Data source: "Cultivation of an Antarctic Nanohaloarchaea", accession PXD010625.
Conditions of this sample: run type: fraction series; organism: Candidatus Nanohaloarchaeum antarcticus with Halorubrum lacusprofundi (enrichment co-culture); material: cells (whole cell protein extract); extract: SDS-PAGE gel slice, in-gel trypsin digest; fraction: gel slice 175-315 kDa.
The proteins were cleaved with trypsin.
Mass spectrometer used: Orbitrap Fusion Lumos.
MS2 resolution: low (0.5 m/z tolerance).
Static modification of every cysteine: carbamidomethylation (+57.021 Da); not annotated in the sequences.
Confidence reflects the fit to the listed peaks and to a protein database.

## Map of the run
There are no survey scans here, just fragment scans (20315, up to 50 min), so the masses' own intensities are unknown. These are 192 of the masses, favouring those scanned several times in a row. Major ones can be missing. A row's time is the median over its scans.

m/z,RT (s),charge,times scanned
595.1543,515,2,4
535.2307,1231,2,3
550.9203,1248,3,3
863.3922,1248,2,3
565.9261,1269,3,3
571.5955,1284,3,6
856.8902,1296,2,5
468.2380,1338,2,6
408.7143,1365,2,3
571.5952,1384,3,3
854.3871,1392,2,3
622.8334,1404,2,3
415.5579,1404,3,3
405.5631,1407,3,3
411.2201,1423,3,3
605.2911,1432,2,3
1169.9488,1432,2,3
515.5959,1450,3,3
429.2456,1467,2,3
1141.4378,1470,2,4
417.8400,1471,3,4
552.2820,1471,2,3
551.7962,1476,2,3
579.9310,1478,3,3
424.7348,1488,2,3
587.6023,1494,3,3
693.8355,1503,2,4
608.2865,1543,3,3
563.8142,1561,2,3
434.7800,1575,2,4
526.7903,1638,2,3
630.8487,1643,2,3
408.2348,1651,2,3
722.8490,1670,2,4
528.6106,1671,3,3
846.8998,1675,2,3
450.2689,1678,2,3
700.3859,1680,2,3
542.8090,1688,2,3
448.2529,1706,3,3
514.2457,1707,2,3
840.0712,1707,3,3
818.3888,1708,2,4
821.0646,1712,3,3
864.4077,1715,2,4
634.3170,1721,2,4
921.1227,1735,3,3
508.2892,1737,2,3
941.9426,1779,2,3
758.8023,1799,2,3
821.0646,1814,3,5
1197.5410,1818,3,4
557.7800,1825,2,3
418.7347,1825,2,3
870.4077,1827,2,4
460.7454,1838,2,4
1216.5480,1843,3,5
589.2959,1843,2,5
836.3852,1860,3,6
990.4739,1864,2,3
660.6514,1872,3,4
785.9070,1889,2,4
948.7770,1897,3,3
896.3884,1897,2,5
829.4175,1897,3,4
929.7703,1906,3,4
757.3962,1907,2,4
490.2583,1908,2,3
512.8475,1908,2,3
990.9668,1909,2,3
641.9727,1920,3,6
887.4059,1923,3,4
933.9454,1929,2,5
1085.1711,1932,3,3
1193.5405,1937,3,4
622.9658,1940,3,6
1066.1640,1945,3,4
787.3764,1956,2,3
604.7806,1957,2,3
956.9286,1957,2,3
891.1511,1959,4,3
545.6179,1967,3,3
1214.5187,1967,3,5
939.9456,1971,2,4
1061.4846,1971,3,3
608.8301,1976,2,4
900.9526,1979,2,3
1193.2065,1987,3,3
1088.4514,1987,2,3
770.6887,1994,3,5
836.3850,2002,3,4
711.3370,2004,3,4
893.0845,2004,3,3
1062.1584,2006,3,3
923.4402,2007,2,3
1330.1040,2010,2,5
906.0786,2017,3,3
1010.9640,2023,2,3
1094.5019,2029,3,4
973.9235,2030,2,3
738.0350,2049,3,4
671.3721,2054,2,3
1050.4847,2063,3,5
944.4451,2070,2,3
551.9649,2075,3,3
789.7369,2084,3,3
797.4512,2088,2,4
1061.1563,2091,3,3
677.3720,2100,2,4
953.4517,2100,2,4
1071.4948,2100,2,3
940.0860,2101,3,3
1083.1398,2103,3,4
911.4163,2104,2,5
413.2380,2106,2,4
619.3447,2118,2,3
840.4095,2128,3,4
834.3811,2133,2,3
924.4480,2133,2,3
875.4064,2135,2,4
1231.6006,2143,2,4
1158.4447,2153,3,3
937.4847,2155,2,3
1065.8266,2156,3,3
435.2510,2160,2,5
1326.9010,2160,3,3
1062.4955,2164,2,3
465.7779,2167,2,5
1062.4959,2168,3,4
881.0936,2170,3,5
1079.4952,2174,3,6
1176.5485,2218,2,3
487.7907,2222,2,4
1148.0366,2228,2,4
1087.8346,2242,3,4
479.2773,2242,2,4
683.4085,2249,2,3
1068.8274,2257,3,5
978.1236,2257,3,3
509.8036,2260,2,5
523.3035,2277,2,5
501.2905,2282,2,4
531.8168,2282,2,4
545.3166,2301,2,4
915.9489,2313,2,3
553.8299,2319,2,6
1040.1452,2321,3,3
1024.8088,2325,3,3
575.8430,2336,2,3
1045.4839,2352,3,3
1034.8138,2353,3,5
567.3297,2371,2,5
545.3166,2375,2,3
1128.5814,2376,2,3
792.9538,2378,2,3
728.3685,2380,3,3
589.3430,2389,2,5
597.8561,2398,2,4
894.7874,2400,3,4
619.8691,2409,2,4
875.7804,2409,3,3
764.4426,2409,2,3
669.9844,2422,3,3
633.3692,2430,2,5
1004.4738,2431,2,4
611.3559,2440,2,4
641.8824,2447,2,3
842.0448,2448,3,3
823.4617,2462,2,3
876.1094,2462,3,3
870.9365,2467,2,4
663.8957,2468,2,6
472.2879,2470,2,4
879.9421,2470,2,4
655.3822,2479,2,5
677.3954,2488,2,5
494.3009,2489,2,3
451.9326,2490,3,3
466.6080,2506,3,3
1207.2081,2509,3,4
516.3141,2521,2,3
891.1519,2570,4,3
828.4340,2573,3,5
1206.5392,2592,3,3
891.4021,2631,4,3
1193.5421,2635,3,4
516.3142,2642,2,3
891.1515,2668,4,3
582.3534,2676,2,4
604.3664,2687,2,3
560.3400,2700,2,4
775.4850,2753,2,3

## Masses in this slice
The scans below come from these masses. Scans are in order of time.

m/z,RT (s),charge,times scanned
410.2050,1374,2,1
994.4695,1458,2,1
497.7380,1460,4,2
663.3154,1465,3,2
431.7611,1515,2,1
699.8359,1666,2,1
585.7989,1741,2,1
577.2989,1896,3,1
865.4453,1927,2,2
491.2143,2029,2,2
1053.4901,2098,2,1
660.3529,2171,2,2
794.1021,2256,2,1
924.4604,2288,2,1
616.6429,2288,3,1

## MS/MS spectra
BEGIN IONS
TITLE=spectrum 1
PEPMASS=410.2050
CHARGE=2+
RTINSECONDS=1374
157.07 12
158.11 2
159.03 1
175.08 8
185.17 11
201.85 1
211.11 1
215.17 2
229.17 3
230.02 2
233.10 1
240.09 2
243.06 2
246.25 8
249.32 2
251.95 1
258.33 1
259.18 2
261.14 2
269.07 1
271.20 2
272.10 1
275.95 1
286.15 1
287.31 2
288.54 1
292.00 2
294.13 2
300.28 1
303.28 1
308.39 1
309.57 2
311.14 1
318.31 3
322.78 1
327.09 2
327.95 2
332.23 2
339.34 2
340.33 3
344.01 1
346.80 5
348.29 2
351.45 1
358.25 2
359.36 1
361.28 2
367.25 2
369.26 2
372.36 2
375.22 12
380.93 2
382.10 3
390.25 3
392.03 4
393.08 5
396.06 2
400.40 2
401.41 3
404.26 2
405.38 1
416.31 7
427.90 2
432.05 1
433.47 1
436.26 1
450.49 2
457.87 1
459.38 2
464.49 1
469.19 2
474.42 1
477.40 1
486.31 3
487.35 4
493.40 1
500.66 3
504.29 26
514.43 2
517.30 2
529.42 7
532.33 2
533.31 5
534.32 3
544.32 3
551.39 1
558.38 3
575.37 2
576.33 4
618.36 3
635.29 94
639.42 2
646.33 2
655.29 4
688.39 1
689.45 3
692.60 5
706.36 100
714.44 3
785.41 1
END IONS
Best match: IAMEEAR (confidence 99%)
Identified fragments: y1 (175.08), y2 (246.25), y3 (375.22), y4 (504.29), y5 (635.29), y5²⁺ (318.31), y6 (706.36), b2 (185.17), y2-NH3 (229.17), y4-H2O (486.31), y5-NH3 (618.36), a2 or y1-H2O (157.07)

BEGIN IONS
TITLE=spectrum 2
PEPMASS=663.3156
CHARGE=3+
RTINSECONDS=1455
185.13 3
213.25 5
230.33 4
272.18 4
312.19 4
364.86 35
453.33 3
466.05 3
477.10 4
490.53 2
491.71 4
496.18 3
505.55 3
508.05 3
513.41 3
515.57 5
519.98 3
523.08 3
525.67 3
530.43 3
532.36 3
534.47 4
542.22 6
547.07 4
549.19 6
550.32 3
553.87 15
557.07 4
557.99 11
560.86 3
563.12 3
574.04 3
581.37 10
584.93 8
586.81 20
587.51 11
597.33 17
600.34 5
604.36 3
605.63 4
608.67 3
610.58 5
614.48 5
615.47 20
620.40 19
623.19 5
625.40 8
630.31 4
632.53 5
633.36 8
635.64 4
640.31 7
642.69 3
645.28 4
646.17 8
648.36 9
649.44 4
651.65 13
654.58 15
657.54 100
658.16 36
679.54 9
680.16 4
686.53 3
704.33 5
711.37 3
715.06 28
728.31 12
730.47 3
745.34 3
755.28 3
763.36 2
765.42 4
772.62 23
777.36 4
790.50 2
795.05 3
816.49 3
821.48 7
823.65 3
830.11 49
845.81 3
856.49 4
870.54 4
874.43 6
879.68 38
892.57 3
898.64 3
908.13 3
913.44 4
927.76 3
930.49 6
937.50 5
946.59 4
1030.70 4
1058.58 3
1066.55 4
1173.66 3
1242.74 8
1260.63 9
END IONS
Best match: ETVDDAKDAISDGPDRQR (confidence 99%)
Identified fragments: y6 (728.31), y6²⁺ (364.86), y8 (930.49), y10²⁺ (557.99), y11²⁺ (615.47), y12²⁺ (679.54), y13²⁺ (715.06), y14²⁺ (772.62), y15²⁺ (830.11), y15³⁺ (553.87), y16²⁺ (879.68), y16³⁺ (586.81), y17³⁺ (620.40), b8 (874.43), b10 (1058.58), b12 (1260.63), b3-H2O (312.19), b5-H2O (542.22), precursor-H2O³⁺ (657.54)

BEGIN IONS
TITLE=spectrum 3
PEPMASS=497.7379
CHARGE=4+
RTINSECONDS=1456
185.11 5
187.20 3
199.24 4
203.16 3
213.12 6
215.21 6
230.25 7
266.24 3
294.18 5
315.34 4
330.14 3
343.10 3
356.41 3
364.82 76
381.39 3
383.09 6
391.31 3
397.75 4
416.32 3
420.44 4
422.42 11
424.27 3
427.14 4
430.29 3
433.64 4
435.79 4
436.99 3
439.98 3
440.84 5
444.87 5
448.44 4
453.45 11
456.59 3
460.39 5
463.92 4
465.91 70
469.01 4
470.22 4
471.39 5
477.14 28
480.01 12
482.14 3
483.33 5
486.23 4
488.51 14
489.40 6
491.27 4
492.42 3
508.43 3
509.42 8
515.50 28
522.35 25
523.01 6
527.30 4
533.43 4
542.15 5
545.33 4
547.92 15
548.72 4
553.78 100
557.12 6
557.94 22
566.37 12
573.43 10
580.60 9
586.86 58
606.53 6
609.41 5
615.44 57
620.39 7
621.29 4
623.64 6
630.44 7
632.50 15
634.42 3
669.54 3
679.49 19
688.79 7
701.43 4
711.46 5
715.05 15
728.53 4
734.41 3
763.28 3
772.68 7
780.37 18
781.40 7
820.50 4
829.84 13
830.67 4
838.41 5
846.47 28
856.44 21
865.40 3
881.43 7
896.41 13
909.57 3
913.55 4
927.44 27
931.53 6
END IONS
Same neutral mass as scan 2, in a different charge state and at about the same time. The peaks in common include that scan's y6²⁺, y10²⁺, y11²⁺, y12²⁺, y13²⁺, y15²⁺, y15³⁺ and y16³⁺.
Best match: ETVDDAKDAISDGPDRQR (confidence 99%)
Identified fragments: y6²⁺ (364.82), y7²⁺ (422.42), y8²⁺ (465.91), y9²⁺ (522.35), y10²⁺ (557.94), y11²⁺ (615.44), y12²⁺ (679.49), y12³⁺ (453.45), y13²⁺ (715.05), y13³⁺ (477.14), y14³⁺ (515.50), y15²⁺ (829.84), y15³⁺ (553.78), y16³⁺ (586.86), b3 (330.14), b11²⁺ (573.43), b8-H2O (856.44), b9-H2O (927.44), a8 (846.47)

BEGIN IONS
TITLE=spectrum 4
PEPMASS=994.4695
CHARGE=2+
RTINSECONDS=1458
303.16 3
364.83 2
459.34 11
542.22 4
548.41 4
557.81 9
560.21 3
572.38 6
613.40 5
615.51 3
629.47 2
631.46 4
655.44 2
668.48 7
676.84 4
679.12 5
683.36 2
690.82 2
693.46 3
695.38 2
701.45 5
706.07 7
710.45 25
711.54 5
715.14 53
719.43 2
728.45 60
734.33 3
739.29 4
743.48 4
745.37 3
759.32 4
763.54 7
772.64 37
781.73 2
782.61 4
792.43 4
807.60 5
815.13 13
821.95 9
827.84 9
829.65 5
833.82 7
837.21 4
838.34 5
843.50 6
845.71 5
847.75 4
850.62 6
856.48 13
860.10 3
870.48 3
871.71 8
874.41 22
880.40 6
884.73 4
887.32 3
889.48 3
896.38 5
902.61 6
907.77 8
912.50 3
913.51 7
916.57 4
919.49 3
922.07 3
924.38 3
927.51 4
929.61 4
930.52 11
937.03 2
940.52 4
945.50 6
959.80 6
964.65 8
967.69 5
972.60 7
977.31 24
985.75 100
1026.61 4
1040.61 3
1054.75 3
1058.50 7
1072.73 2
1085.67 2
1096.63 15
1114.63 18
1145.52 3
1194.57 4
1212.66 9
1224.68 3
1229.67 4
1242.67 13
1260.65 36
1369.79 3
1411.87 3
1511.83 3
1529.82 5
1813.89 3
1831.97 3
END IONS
The same neutral mass as scan 2, at another charge and at about the same time. Recurring here: scan 2's b8, b10, b12, y6, y8, y10²⁺, y13²⁺ and y14²⁺.
Best match: ETVDDAKDAISDGPDRQR (confidence 99%)
Identified fragments: y2 (303.16), y3 (459.34), y6 (728.45), y7 (843.50), y8 (930.52), y10 (1114.63), y10²⁺ (557.81), y11 (1229.67), y13²⁺ (715.14), y14²⁺ (772.64), b5 (560.21), b6 (631.46), b7 (759.32), b8 (874.41), b9 (945.50), b10 (1058.50), b11 (1145.52), b12 (1260.65), b15 (1529.82), b17 (1813.89), b17²⁺ (907.77), y6-H2O (710.45), y8-H2O (912.50), y8-NH3 (913.51), y9-NH3 (1026.61), y10-H2O (1096.63), y11-NH3 (1212.66), b5-H2O (542.22), b6-H2O (613.40), b8-H2O (856.48), b9-H2O (927.51), b10-H2O (1040.61), b12-H2O (1242.67), precursor-H2O²⁺ (985.75), y6-H2O iso1 (711.54)

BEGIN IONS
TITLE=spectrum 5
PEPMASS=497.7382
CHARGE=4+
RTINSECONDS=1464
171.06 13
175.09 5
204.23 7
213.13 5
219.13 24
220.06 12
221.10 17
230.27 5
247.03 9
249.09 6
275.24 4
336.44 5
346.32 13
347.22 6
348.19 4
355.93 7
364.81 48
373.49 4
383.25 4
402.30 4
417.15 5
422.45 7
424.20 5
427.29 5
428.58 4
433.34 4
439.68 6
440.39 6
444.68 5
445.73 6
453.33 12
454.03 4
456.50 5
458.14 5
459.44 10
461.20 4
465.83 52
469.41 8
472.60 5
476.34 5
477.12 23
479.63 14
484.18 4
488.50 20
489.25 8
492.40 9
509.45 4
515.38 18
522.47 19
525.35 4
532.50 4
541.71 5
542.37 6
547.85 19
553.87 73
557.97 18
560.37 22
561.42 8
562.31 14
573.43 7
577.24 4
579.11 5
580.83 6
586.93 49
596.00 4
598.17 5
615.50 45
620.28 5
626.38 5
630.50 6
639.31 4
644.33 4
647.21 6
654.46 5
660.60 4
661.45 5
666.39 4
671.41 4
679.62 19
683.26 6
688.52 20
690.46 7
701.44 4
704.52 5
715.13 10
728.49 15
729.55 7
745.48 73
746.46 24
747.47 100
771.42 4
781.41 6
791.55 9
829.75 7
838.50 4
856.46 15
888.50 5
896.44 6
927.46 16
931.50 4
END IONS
The same neutral mass as scan 4, at another charge and at about the same time. Recurring here: scan 4's b5, y3, y6, y10²⁺ and y13²⁺.
Best match: ETVDDAKDAISDGPDRQR (confidence 99%)
Identified fragments: y1 (175.09), y3 (459.44), y5 (671.41), y6 (728.49), y6²⁺ (364.81), y8²⁺ (465.83), y9²⁺ (522.47), y10²⁺ (557.97), y11²⁺ (615.50), y12²⁺ (679.62), y12³⁺ (453.33), y13²⁺ (715.13), y13³⁺ (477.12), y14³⁺ (515.38), y15³⁺ (553.87), y16³⁺ (586.93), b5 (560.37), b8-H2O (856.46), b9-H2O (927.46), b5 iso1 (561.42), y6 iso1 (729.55)

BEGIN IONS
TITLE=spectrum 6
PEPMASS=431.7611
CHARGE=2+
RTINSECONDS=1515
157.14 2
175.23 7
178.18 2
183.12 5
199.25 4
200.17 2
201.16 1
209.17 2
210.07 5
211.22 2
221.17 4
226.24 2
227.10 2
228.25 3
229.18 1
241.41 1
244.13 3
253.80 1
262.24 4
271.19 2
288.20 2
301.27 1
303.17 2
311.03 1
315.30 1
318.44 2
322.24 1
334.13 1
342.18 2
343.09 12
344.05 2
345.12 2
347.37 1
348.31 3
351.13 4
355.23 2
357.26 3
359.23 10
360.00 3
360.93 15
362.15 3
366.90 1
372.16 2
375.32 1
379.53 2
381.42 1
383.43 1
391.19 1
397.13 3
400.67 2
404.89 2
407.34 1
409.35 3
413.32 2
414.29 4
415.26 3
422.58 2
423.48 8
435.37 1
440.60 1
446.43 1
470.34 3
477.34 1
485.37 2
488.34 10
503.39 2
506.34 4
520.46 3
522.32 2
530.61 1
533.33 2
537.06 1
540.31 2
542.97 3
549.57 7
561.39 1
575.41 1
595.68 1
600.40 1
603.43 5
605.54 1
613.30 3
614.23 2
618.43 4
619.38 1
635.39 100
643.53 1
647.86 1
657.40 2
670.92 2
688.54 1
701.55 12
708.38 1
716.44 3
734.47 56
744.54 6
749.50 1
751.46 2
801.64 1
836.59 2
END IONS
Best match: KVFEALR (confidence 90%)
Identified fragments: y1 (175.23), y3 (359.23), y4 (488.34), y5 (635.39), y6 (734.47), b2 (228.25), y2-NH3 (271.19), y4-H2O (470.34), y5-NH3 (618.43), y6-H2O (716.44), b3-H2O (357.26), y5-NH3 iso1 (619.38)

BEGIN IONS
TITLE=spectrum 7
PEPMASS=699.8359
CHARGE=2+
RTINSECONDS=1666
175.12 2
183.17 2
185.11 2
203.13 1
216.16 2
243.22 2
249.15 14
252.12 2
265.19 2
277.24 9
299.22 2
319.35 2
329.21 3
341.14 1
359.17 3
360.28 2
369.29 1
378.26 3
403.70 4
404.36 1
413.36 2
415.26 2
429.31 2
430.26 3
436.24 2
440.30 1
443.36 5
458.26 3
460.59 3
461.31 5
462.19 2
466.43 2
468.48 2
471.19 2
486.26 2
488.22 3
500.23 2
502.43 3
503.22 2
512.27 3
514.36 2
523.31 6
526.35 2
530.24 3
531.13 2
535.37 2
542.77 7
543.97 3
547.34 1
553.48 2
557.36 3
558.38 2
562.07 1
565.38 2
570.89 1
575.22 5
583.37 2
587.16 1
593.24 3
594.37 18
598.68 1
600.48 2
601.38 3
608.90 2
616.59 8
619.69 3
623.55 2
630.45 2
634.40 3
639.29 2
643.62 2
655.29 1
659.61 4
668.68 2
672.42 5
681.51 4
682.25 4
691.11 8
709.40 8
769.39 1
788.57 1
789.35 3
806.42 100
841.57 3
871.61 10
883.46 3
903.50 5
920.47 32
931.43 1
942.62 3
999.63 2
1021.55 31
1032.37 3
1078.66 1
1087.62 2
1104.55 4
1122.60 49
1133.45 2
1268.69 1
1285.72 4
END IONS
Best match: LYTTNPDAGFGSR (confidence 99%)
Identified fragments: y1 (175.12), y4 (466.43), y5 (523.31), y6 (594.37), y7 (709.40), y8 (806.42), y9 (920.47), y10 (1021.55), y11 (1122.60), y12 (1285.72), b2 (277.24), b3 (378.26), b5 (593.24), y8-NH3 (789.35), y9-NH3 (903.50), y11-H2O (1104.55), b4-H2O (461.31), b6-H2O (672.42), a2 (249.15), precursor-H2O²⁺ (691.11), b4-H2O iso1 (462.19)

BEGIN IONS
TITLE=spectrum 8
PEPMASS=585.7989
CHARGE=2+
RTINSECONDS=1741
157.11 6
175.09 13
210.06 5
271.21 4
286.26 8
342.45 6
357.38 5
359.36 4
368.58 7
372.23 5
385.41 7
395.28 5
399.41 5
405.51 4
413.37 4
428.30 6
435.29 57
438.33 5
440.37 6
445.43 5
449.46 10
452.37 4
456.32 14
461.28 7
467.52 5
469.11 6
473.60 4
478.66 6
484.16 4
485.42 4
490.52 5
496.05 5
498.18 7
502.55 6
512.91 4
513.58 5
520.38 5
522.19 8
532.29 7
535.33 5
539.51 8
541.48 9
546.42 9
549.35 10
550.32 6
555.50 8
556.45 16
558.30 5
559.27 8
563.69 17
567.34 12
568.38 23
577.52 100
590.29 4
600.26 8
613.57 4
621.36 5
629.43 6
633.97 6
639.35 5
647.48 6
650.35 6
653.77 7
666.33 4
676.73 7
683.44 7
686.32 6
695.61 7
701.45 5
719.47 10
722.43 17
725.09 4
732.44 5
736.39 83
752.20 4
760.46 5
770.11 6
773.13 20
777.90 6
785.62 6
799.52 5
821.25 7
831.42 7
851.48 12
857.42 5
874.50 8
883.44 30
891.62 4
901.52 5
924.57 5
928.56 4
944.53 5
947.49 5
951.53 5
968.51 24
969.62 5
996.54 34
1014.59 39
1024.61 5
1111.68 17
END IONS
Best match: RYEATDFLR (confidence 99%)
Identified fragments: y1 (175.09), y3 (435.29), y6 (722.43), y7 (851.48), y8 (1014.59), b3 (449.46), b4 (520.38), b5 (621.36), b6 (736.39), b7 (883.44), b8 (996.54), y2-NH3 (271.21), a8 (968.51)

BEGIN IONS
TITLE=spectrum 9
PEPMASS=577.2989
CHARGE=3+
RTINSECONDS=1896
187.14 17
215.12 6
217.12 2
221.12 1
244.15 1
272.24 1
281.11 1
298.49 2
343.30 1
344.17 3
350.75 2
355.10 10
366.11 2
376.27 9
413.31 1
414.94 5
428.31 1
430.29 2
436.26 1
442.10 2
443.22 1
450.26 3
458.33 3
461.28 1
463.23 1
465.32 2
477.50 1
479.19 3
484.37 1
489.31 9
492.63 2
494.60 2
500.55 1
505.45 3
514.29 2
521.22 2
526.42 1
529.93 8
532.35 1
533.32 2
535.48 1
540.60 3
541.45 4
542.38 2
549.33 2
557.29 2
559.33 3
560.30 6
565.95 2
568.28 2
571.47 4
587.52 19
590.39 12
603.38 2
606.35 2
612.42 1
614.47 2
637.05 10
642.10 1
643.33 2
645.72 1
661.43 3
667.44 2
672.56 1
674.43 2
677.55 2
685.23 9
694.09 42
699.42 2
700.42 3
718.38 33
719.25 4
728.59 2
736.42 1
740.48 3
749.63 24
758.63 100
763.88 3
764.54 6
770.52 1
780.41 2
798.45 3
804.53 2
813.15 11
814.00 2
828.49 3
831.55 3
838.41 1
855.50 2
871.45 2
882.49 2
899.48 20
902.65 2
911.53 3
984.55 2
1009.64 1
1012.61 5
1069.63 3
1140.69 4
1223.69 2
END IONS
Best match: DVENVDRAIGATLSNR (confidence 99%)
Identified fragments: y3 (376.27), y4 (489.31), y5 (590.39), y6 (661.43), y7 (718.38), y8 (831.55), y10²⁺ (529.93), y11²⁺ (587.52), y12²⁺ (637.05), y13²⁺ (694.09), y14²⁺ (758.63), b2 (215.12), b3 (344.17), b4 (458.33), b5 (557.29), b7 (828.49), b7²⁺ (414.94), b8 (899.48), b8²⁺ (450.26), b9 (1012.61), b10 (1069.63), b11 (1140.69), y7-H2O (700.42), y14-H2O²⁺ (749.63), a2 (187.14), y13-H2O²⁺ or y13-NH3²⁺ (685.23), y7 iso1 (719.25)

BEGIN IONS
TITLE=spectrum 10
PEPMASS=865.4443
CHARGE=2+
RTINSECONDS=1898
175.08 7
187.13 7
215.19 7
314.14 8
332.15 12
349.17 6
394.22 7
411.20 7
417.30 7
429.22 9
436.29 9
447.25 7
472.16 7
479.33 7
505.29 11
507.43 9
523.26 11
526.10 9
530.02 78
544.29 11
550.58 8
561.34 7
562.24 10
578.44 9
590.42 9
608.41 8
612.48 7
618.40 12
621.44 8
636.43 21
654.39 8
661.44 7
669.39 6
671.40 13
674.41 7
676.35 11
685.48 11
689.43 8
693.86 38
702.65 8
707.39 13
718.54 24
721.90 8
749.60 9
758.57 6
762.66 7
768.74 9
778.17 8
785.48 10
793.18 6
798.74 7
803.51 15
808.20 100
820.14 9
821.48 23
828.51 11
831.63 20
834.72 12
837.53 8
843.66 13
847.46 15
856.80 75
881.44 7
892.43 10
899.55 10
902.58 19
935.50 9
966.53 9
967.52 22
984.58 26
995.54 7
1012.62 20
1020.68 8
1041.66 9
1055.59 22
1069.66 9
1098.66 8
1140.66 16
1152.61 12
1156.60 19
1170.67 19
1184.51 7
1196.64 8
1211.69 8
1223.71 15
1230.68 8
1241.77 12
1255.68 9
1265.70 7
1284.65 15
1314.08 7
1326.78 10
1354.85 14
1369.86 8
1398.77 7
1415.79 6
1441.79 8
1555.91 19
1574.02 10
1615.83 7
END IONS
Same neutral mass as scan 9, in a different charge state and at about the same time. The peaks in common include scan 9's b11, y5, y6, y7, y8, y10²⁺, y13²⁺ and y14²⁺.
Best match: DVENVDRAIGATLSNR (confidence 99%)
Identified fragments: y5 (590.42), y6 (661.44), y7 (718.54), y8 (831.63), y9 (902.58), y10²⁺ (530.02), y13²⁺ (693.86), y14²⁺ (758.57), y15²⁺ (808.20), b2 (215.19), b7 (828.51), b8 (899.55), b9 (1012.62), b10 (1069.66), b11 (1140.66), b12 (1241.77), b12²⁺ (621.44), b13 (1354.85), b14 (1441.79), b15 (1555.91), y13-NH3 (1369.86), b6-H2O (654.39), b8-H2O (881.44), b9-NH3 (995.54), b12-H2O (1223.71), a2 (187.13), a9 (984.58), a13 (1326.78), y10-NH3 or a10 (1041.66), precursor-H2O²⁺ (856.80)

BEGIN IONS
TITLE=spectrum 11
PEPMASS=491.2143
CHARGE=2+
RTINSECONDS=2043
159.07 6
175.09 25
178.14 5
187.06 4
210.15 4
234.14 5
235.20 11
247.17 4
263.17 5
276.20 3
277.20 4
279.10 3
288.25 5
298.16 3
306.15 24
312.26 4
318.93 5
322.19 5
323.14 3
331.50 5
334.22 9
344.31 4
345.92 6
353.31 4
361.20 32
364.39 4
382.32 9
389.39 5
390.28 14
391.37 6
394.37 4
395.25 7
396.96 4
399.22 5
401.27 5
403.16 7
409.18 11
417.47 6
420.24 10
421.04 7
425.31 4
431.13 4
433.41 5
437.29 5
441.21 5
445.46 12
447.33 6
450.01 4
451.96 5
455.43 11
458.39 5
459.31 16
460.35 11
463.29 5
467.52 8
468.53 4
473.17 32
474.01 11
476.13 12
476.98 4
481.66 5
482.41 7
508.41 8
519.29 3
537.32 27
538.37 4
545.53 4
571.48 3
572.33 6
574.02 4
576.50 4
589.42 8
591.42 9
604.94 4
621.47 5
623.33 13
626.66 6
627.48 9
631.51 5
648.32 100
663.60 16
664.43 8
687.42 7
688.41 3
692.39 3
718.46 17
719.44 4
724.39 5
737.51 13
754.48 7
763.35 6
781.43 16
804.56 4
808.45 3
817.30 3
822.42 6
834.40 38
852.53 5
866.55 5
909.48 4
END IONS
Best match: FWGDDWR (confidence 98%)
Identified fragments: y1 (175.09), y2 (361.20), y3 (476.13), y4 (591.42), y5 (648.32), y6 (834.40), b2 (334.22), y3-NH3 (459.31), a2 (306.15), imm. W (159.07), y3 iso1 (476.98)

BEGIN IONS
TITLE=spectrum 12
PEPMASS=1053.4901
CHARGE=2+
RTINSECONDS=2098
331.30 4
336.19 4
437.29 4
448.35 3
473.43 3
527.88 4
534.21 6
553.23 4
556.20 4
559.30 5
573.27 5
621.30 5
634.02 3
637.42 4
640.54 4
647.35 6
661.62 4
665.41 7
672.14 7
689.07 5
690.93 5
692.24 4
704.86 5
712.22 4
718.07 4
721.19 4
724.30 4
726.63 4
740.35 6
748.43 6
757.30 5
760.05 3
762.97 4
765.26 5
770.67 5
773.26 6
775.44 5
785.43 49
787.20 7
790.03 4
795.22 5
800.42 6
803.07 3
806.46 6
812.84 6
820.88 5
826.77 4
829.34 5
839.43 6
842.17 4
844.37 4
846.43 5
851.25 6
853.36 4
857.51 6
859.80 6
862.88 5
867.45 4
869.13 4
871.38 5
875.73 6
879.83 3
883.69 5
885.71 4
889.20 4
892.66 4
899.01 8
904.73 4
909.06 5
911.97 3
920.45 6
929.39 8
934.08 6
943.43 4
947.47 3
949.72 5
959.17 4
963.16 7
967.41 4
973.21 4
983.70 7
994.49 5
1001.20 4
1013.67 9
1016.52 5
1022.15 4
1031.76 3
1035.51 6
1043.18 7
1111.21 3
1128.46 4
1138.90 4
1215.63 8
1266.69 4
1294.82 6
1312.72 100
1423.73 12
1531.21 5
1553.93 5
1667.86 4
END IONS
Best match: DGYTDLQPSDIDPEEVVGR at M+1 (confidence 99%)
Identified fragments: y3 (331.30), y5 (559.30), y7 (785.43), y9 (1013.67), y11 (1215.63), y12 (1312.72), y14 (1553.93), b3 (336.19), b4 (437.29), b6 (665.41), y13-NH3 (1423.73), b5-H2O (534.21), b6-H2O (647.35), b7-H2O (775.44), a6 (637.42)

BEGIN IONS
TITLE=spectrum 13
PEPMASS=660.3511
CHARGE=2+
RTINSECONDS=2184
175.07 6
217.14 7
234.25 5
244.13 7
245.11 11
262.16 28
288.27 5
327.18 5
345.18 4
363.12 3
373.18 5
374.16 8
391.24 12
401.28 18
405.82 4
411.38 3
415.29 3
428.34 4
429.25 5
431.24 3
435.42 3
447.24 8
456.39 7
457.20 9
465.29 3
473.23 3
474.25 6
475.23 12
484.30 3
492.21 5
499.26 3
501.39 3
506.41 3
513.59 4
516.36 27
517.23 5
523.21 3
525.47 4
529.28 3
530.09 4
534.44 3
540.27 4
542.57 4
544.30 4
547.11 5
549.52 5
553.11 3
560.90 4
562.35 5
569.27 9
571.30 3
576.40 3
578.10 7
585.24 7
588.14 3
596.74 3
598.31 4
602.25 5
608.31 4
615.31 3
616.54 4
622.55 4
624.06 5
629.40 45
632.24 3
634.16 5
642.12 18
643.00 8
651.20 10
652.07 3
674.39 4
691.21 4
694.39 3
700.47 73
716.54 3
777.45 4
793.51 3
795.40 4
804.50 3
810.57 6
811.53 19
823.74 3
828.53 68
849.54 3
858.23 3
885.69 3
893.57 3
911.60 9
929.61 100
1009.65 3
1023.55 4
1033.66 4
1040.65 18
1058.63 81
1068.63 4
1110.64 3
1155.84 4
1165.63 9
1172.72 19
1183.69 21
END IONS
Best match: FNETQALDLLR (confidence 99%)
Identified fragments: y1 (175.07), y2 (288.27), y3 (401.28), y4 (516.36), y5 (629.40), y6 (700.47), y7 (828.53), y8 (929.61), y9 (1058.63), y10 (1172.72), b2 (262.16), b3 (391.24), b4 (492.21), b7 (804.50), y7-H2O (810.57), y7-NH3 (811.53), y8-H2O (911.60), y9-H2O (1040.65), b2-H2O (244.13), b2-NH3 (245.11), b3-H2O (373.18), b3-NH3 (374.16), b4-H2O (474.25), b4-NH3 (475.23), b5-H2O (602.25), b6-NH3 (674.39), a2 (234.25), a3 (363.12), precursor-H2O²⁺ (651.20), y4 iso1 (517.23)

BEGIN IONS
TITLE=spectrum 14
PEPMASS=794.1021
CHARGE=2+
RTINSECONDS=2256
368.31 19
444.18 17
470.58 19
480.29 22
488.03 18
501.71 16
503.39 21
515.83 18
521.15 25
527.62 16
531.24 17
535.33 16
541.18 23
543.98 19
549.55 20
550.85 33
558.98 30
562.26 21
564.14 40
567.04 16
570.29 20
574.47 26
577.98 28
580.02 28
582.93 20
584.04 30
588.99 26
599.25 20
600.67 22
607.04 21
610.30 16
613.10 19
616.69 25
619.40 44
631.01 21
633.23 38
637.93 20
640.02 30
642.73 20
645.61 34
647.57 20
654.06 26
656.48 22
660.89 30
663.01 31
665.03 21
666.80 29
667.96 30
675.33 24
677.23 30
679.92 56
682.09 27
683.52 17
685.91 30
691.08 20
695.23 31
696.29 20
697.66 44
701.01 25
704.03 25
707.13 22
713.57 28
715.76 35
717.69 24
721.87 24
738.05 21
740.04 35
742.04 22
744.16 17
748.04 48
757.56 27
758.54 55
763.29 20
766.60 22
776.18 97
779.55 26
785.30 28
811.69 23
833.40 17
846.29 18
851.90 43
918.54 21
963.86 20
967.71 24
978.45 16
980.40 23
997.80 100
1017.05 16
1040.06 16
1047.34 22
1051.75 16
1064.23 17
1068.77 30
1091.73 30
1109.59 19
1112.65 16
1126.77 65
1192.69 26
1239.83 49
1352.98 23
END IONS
Best match: unidentified

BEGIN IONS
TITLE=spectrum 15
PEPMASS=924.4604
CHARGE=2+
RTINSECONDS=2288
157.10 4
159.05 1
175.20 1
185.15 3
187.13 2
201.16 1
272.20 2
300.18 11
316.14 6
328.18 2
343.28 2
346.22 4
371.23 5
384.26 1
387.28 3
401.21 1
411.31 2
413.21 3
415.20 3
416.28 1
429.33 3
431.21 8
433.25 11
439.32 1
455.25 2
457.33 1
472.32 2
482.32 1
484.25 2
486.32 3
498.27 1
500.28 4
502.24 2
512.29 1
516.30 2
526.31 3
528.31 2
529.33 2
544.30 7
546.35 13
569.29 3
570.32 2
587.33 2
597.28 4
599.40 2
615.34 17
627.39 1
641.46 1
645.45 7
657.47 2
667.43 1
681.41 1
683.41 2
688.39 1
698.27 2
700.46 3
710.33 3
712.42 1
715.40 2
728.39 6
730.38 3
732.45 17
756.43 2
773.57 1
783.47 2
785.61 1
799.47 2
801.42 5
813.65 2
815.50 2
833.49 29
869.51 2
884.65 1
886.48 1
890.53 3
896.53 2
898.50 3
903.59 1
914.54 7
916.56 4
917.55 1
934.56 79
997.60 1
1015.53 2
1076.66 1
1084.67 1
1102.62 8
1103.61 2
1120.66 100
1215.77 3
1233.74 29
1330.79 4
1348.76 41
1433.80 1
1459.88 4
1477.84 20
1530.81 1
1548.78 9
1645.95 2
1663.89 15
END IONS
Best match: AIDAEDLWTTSVLSGNR (confidence 99%)
Identified fragments: y1 (175.20), y3 (346.22), y4 (433.25), y5 (546.35), y6 (645.45), y7 (732.45), y8 (833.49), y9 (934.56), y10 (1120.66), y11 (1233.74), y12 (1348.76), y13 (1477.84), y14 (1548.78), y15 (1663.89), b2 (185.15), b3 (300.18), b4 (371.23), b5 (500.28), b6 (615.34), b7 (728.39), b8 (914.54), b9 (1015.53), y4-H2O (415.20), y5-NH3 (529.33), y8-H2O (815.50), y9-H2O (916.56), y10-H2O (1102.62), y11-H2O (1215.77), y12-H2O (1330.79), y13-H2O (1459.88), y13-H2O²⁺ (730.38), b6-H2O (597.28), b7-H2O (710.33), a4 (343.28), a7 (700.46)

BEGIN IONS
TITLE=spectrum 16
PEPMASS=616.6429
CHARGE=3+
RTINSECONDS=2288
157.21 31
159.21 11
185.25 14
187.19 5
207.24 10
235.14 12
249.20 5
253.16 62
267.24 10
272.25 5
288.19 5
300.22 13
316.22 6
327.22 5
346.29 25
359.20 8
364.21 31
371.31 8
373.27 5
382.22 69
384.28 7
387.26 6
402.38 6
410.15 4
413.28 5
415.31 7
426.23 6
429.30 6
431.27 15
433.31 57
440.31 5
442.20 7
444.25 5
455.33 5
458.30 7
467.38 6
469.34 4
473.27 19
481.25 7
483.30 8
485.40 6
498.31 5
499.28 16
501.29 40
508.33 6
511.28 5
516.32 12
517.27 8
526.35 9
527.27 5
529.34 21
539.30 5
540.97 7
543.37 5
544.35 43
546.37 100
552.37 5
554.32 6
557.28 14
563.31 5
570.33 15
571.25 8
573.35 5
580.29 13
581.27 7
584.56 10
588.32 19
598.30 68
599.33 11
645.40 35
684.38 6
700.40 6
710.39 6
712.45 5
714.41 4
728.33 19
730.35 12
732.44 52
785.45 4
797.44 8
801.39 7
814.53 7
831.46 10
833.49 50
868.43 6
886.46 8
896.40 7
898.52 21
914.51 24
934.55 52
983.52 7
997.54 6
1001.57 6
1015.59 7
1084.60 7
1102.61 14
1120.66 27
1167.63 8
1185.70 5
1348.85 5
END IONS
Same neutral mass as scan 15, in a different charge state and at about the same time. The peaks in common include scan 15's y4, y5, y6, y7, y8, y9, y10 and y12.
Best match: AIDAEDLWTTSVLSGNR (confidence 99%)
Identified fragments: y3 (346.29), y4 (433.31), y5 (546.37), y6 (645.40), y7 (732.44), y8 (833.49), y9 (934.55), y10 (1120.66), y12 (1348.85), b2 (185.25), b3 (300.22), b4 (371.31), b7 (728.33), b8 (914.51), b9 (1015.59), b9²⁺ (508.33), y4-H2O (415.31), y5-NH3 (529.34), y7-H2O (714.41), y10-H2O (1102.61), b7-H2O (710.39), b9-H2O (997.54), b9-H2O²⁺ (499.28), a2 or y1-H2O (157.21), imm. W (159.21)

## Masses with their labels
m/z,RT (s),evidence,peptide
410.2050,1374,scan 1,IAMEEAR
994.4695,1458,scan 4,ETVDDAKDAISDGPDRQR
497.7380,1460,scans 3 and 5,ETVDDAKDAISDGPDRQR
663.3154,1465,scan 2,ETVDDAKDAISDGPDRQR
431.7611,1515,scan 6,KVFEALR
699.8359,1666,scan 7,LYTTNPDAGFGSR
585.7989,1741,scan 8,RYEATDFLR
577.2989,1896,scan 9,DVENVDRAIGATLSNR
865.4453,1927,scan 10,DVENVDRAIGATLSNR
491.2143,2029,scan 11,FWGDDWR
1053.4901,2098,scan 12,DGYTDLQPSDIDPEEVVGR at M+1
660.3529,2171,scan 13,FNETQALDLLR
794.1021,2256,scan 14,not assigned
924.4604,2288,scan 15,AIDAEDLWTTSVLSGNR
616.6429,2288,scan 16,AIDAEDLWTTSVLSGNR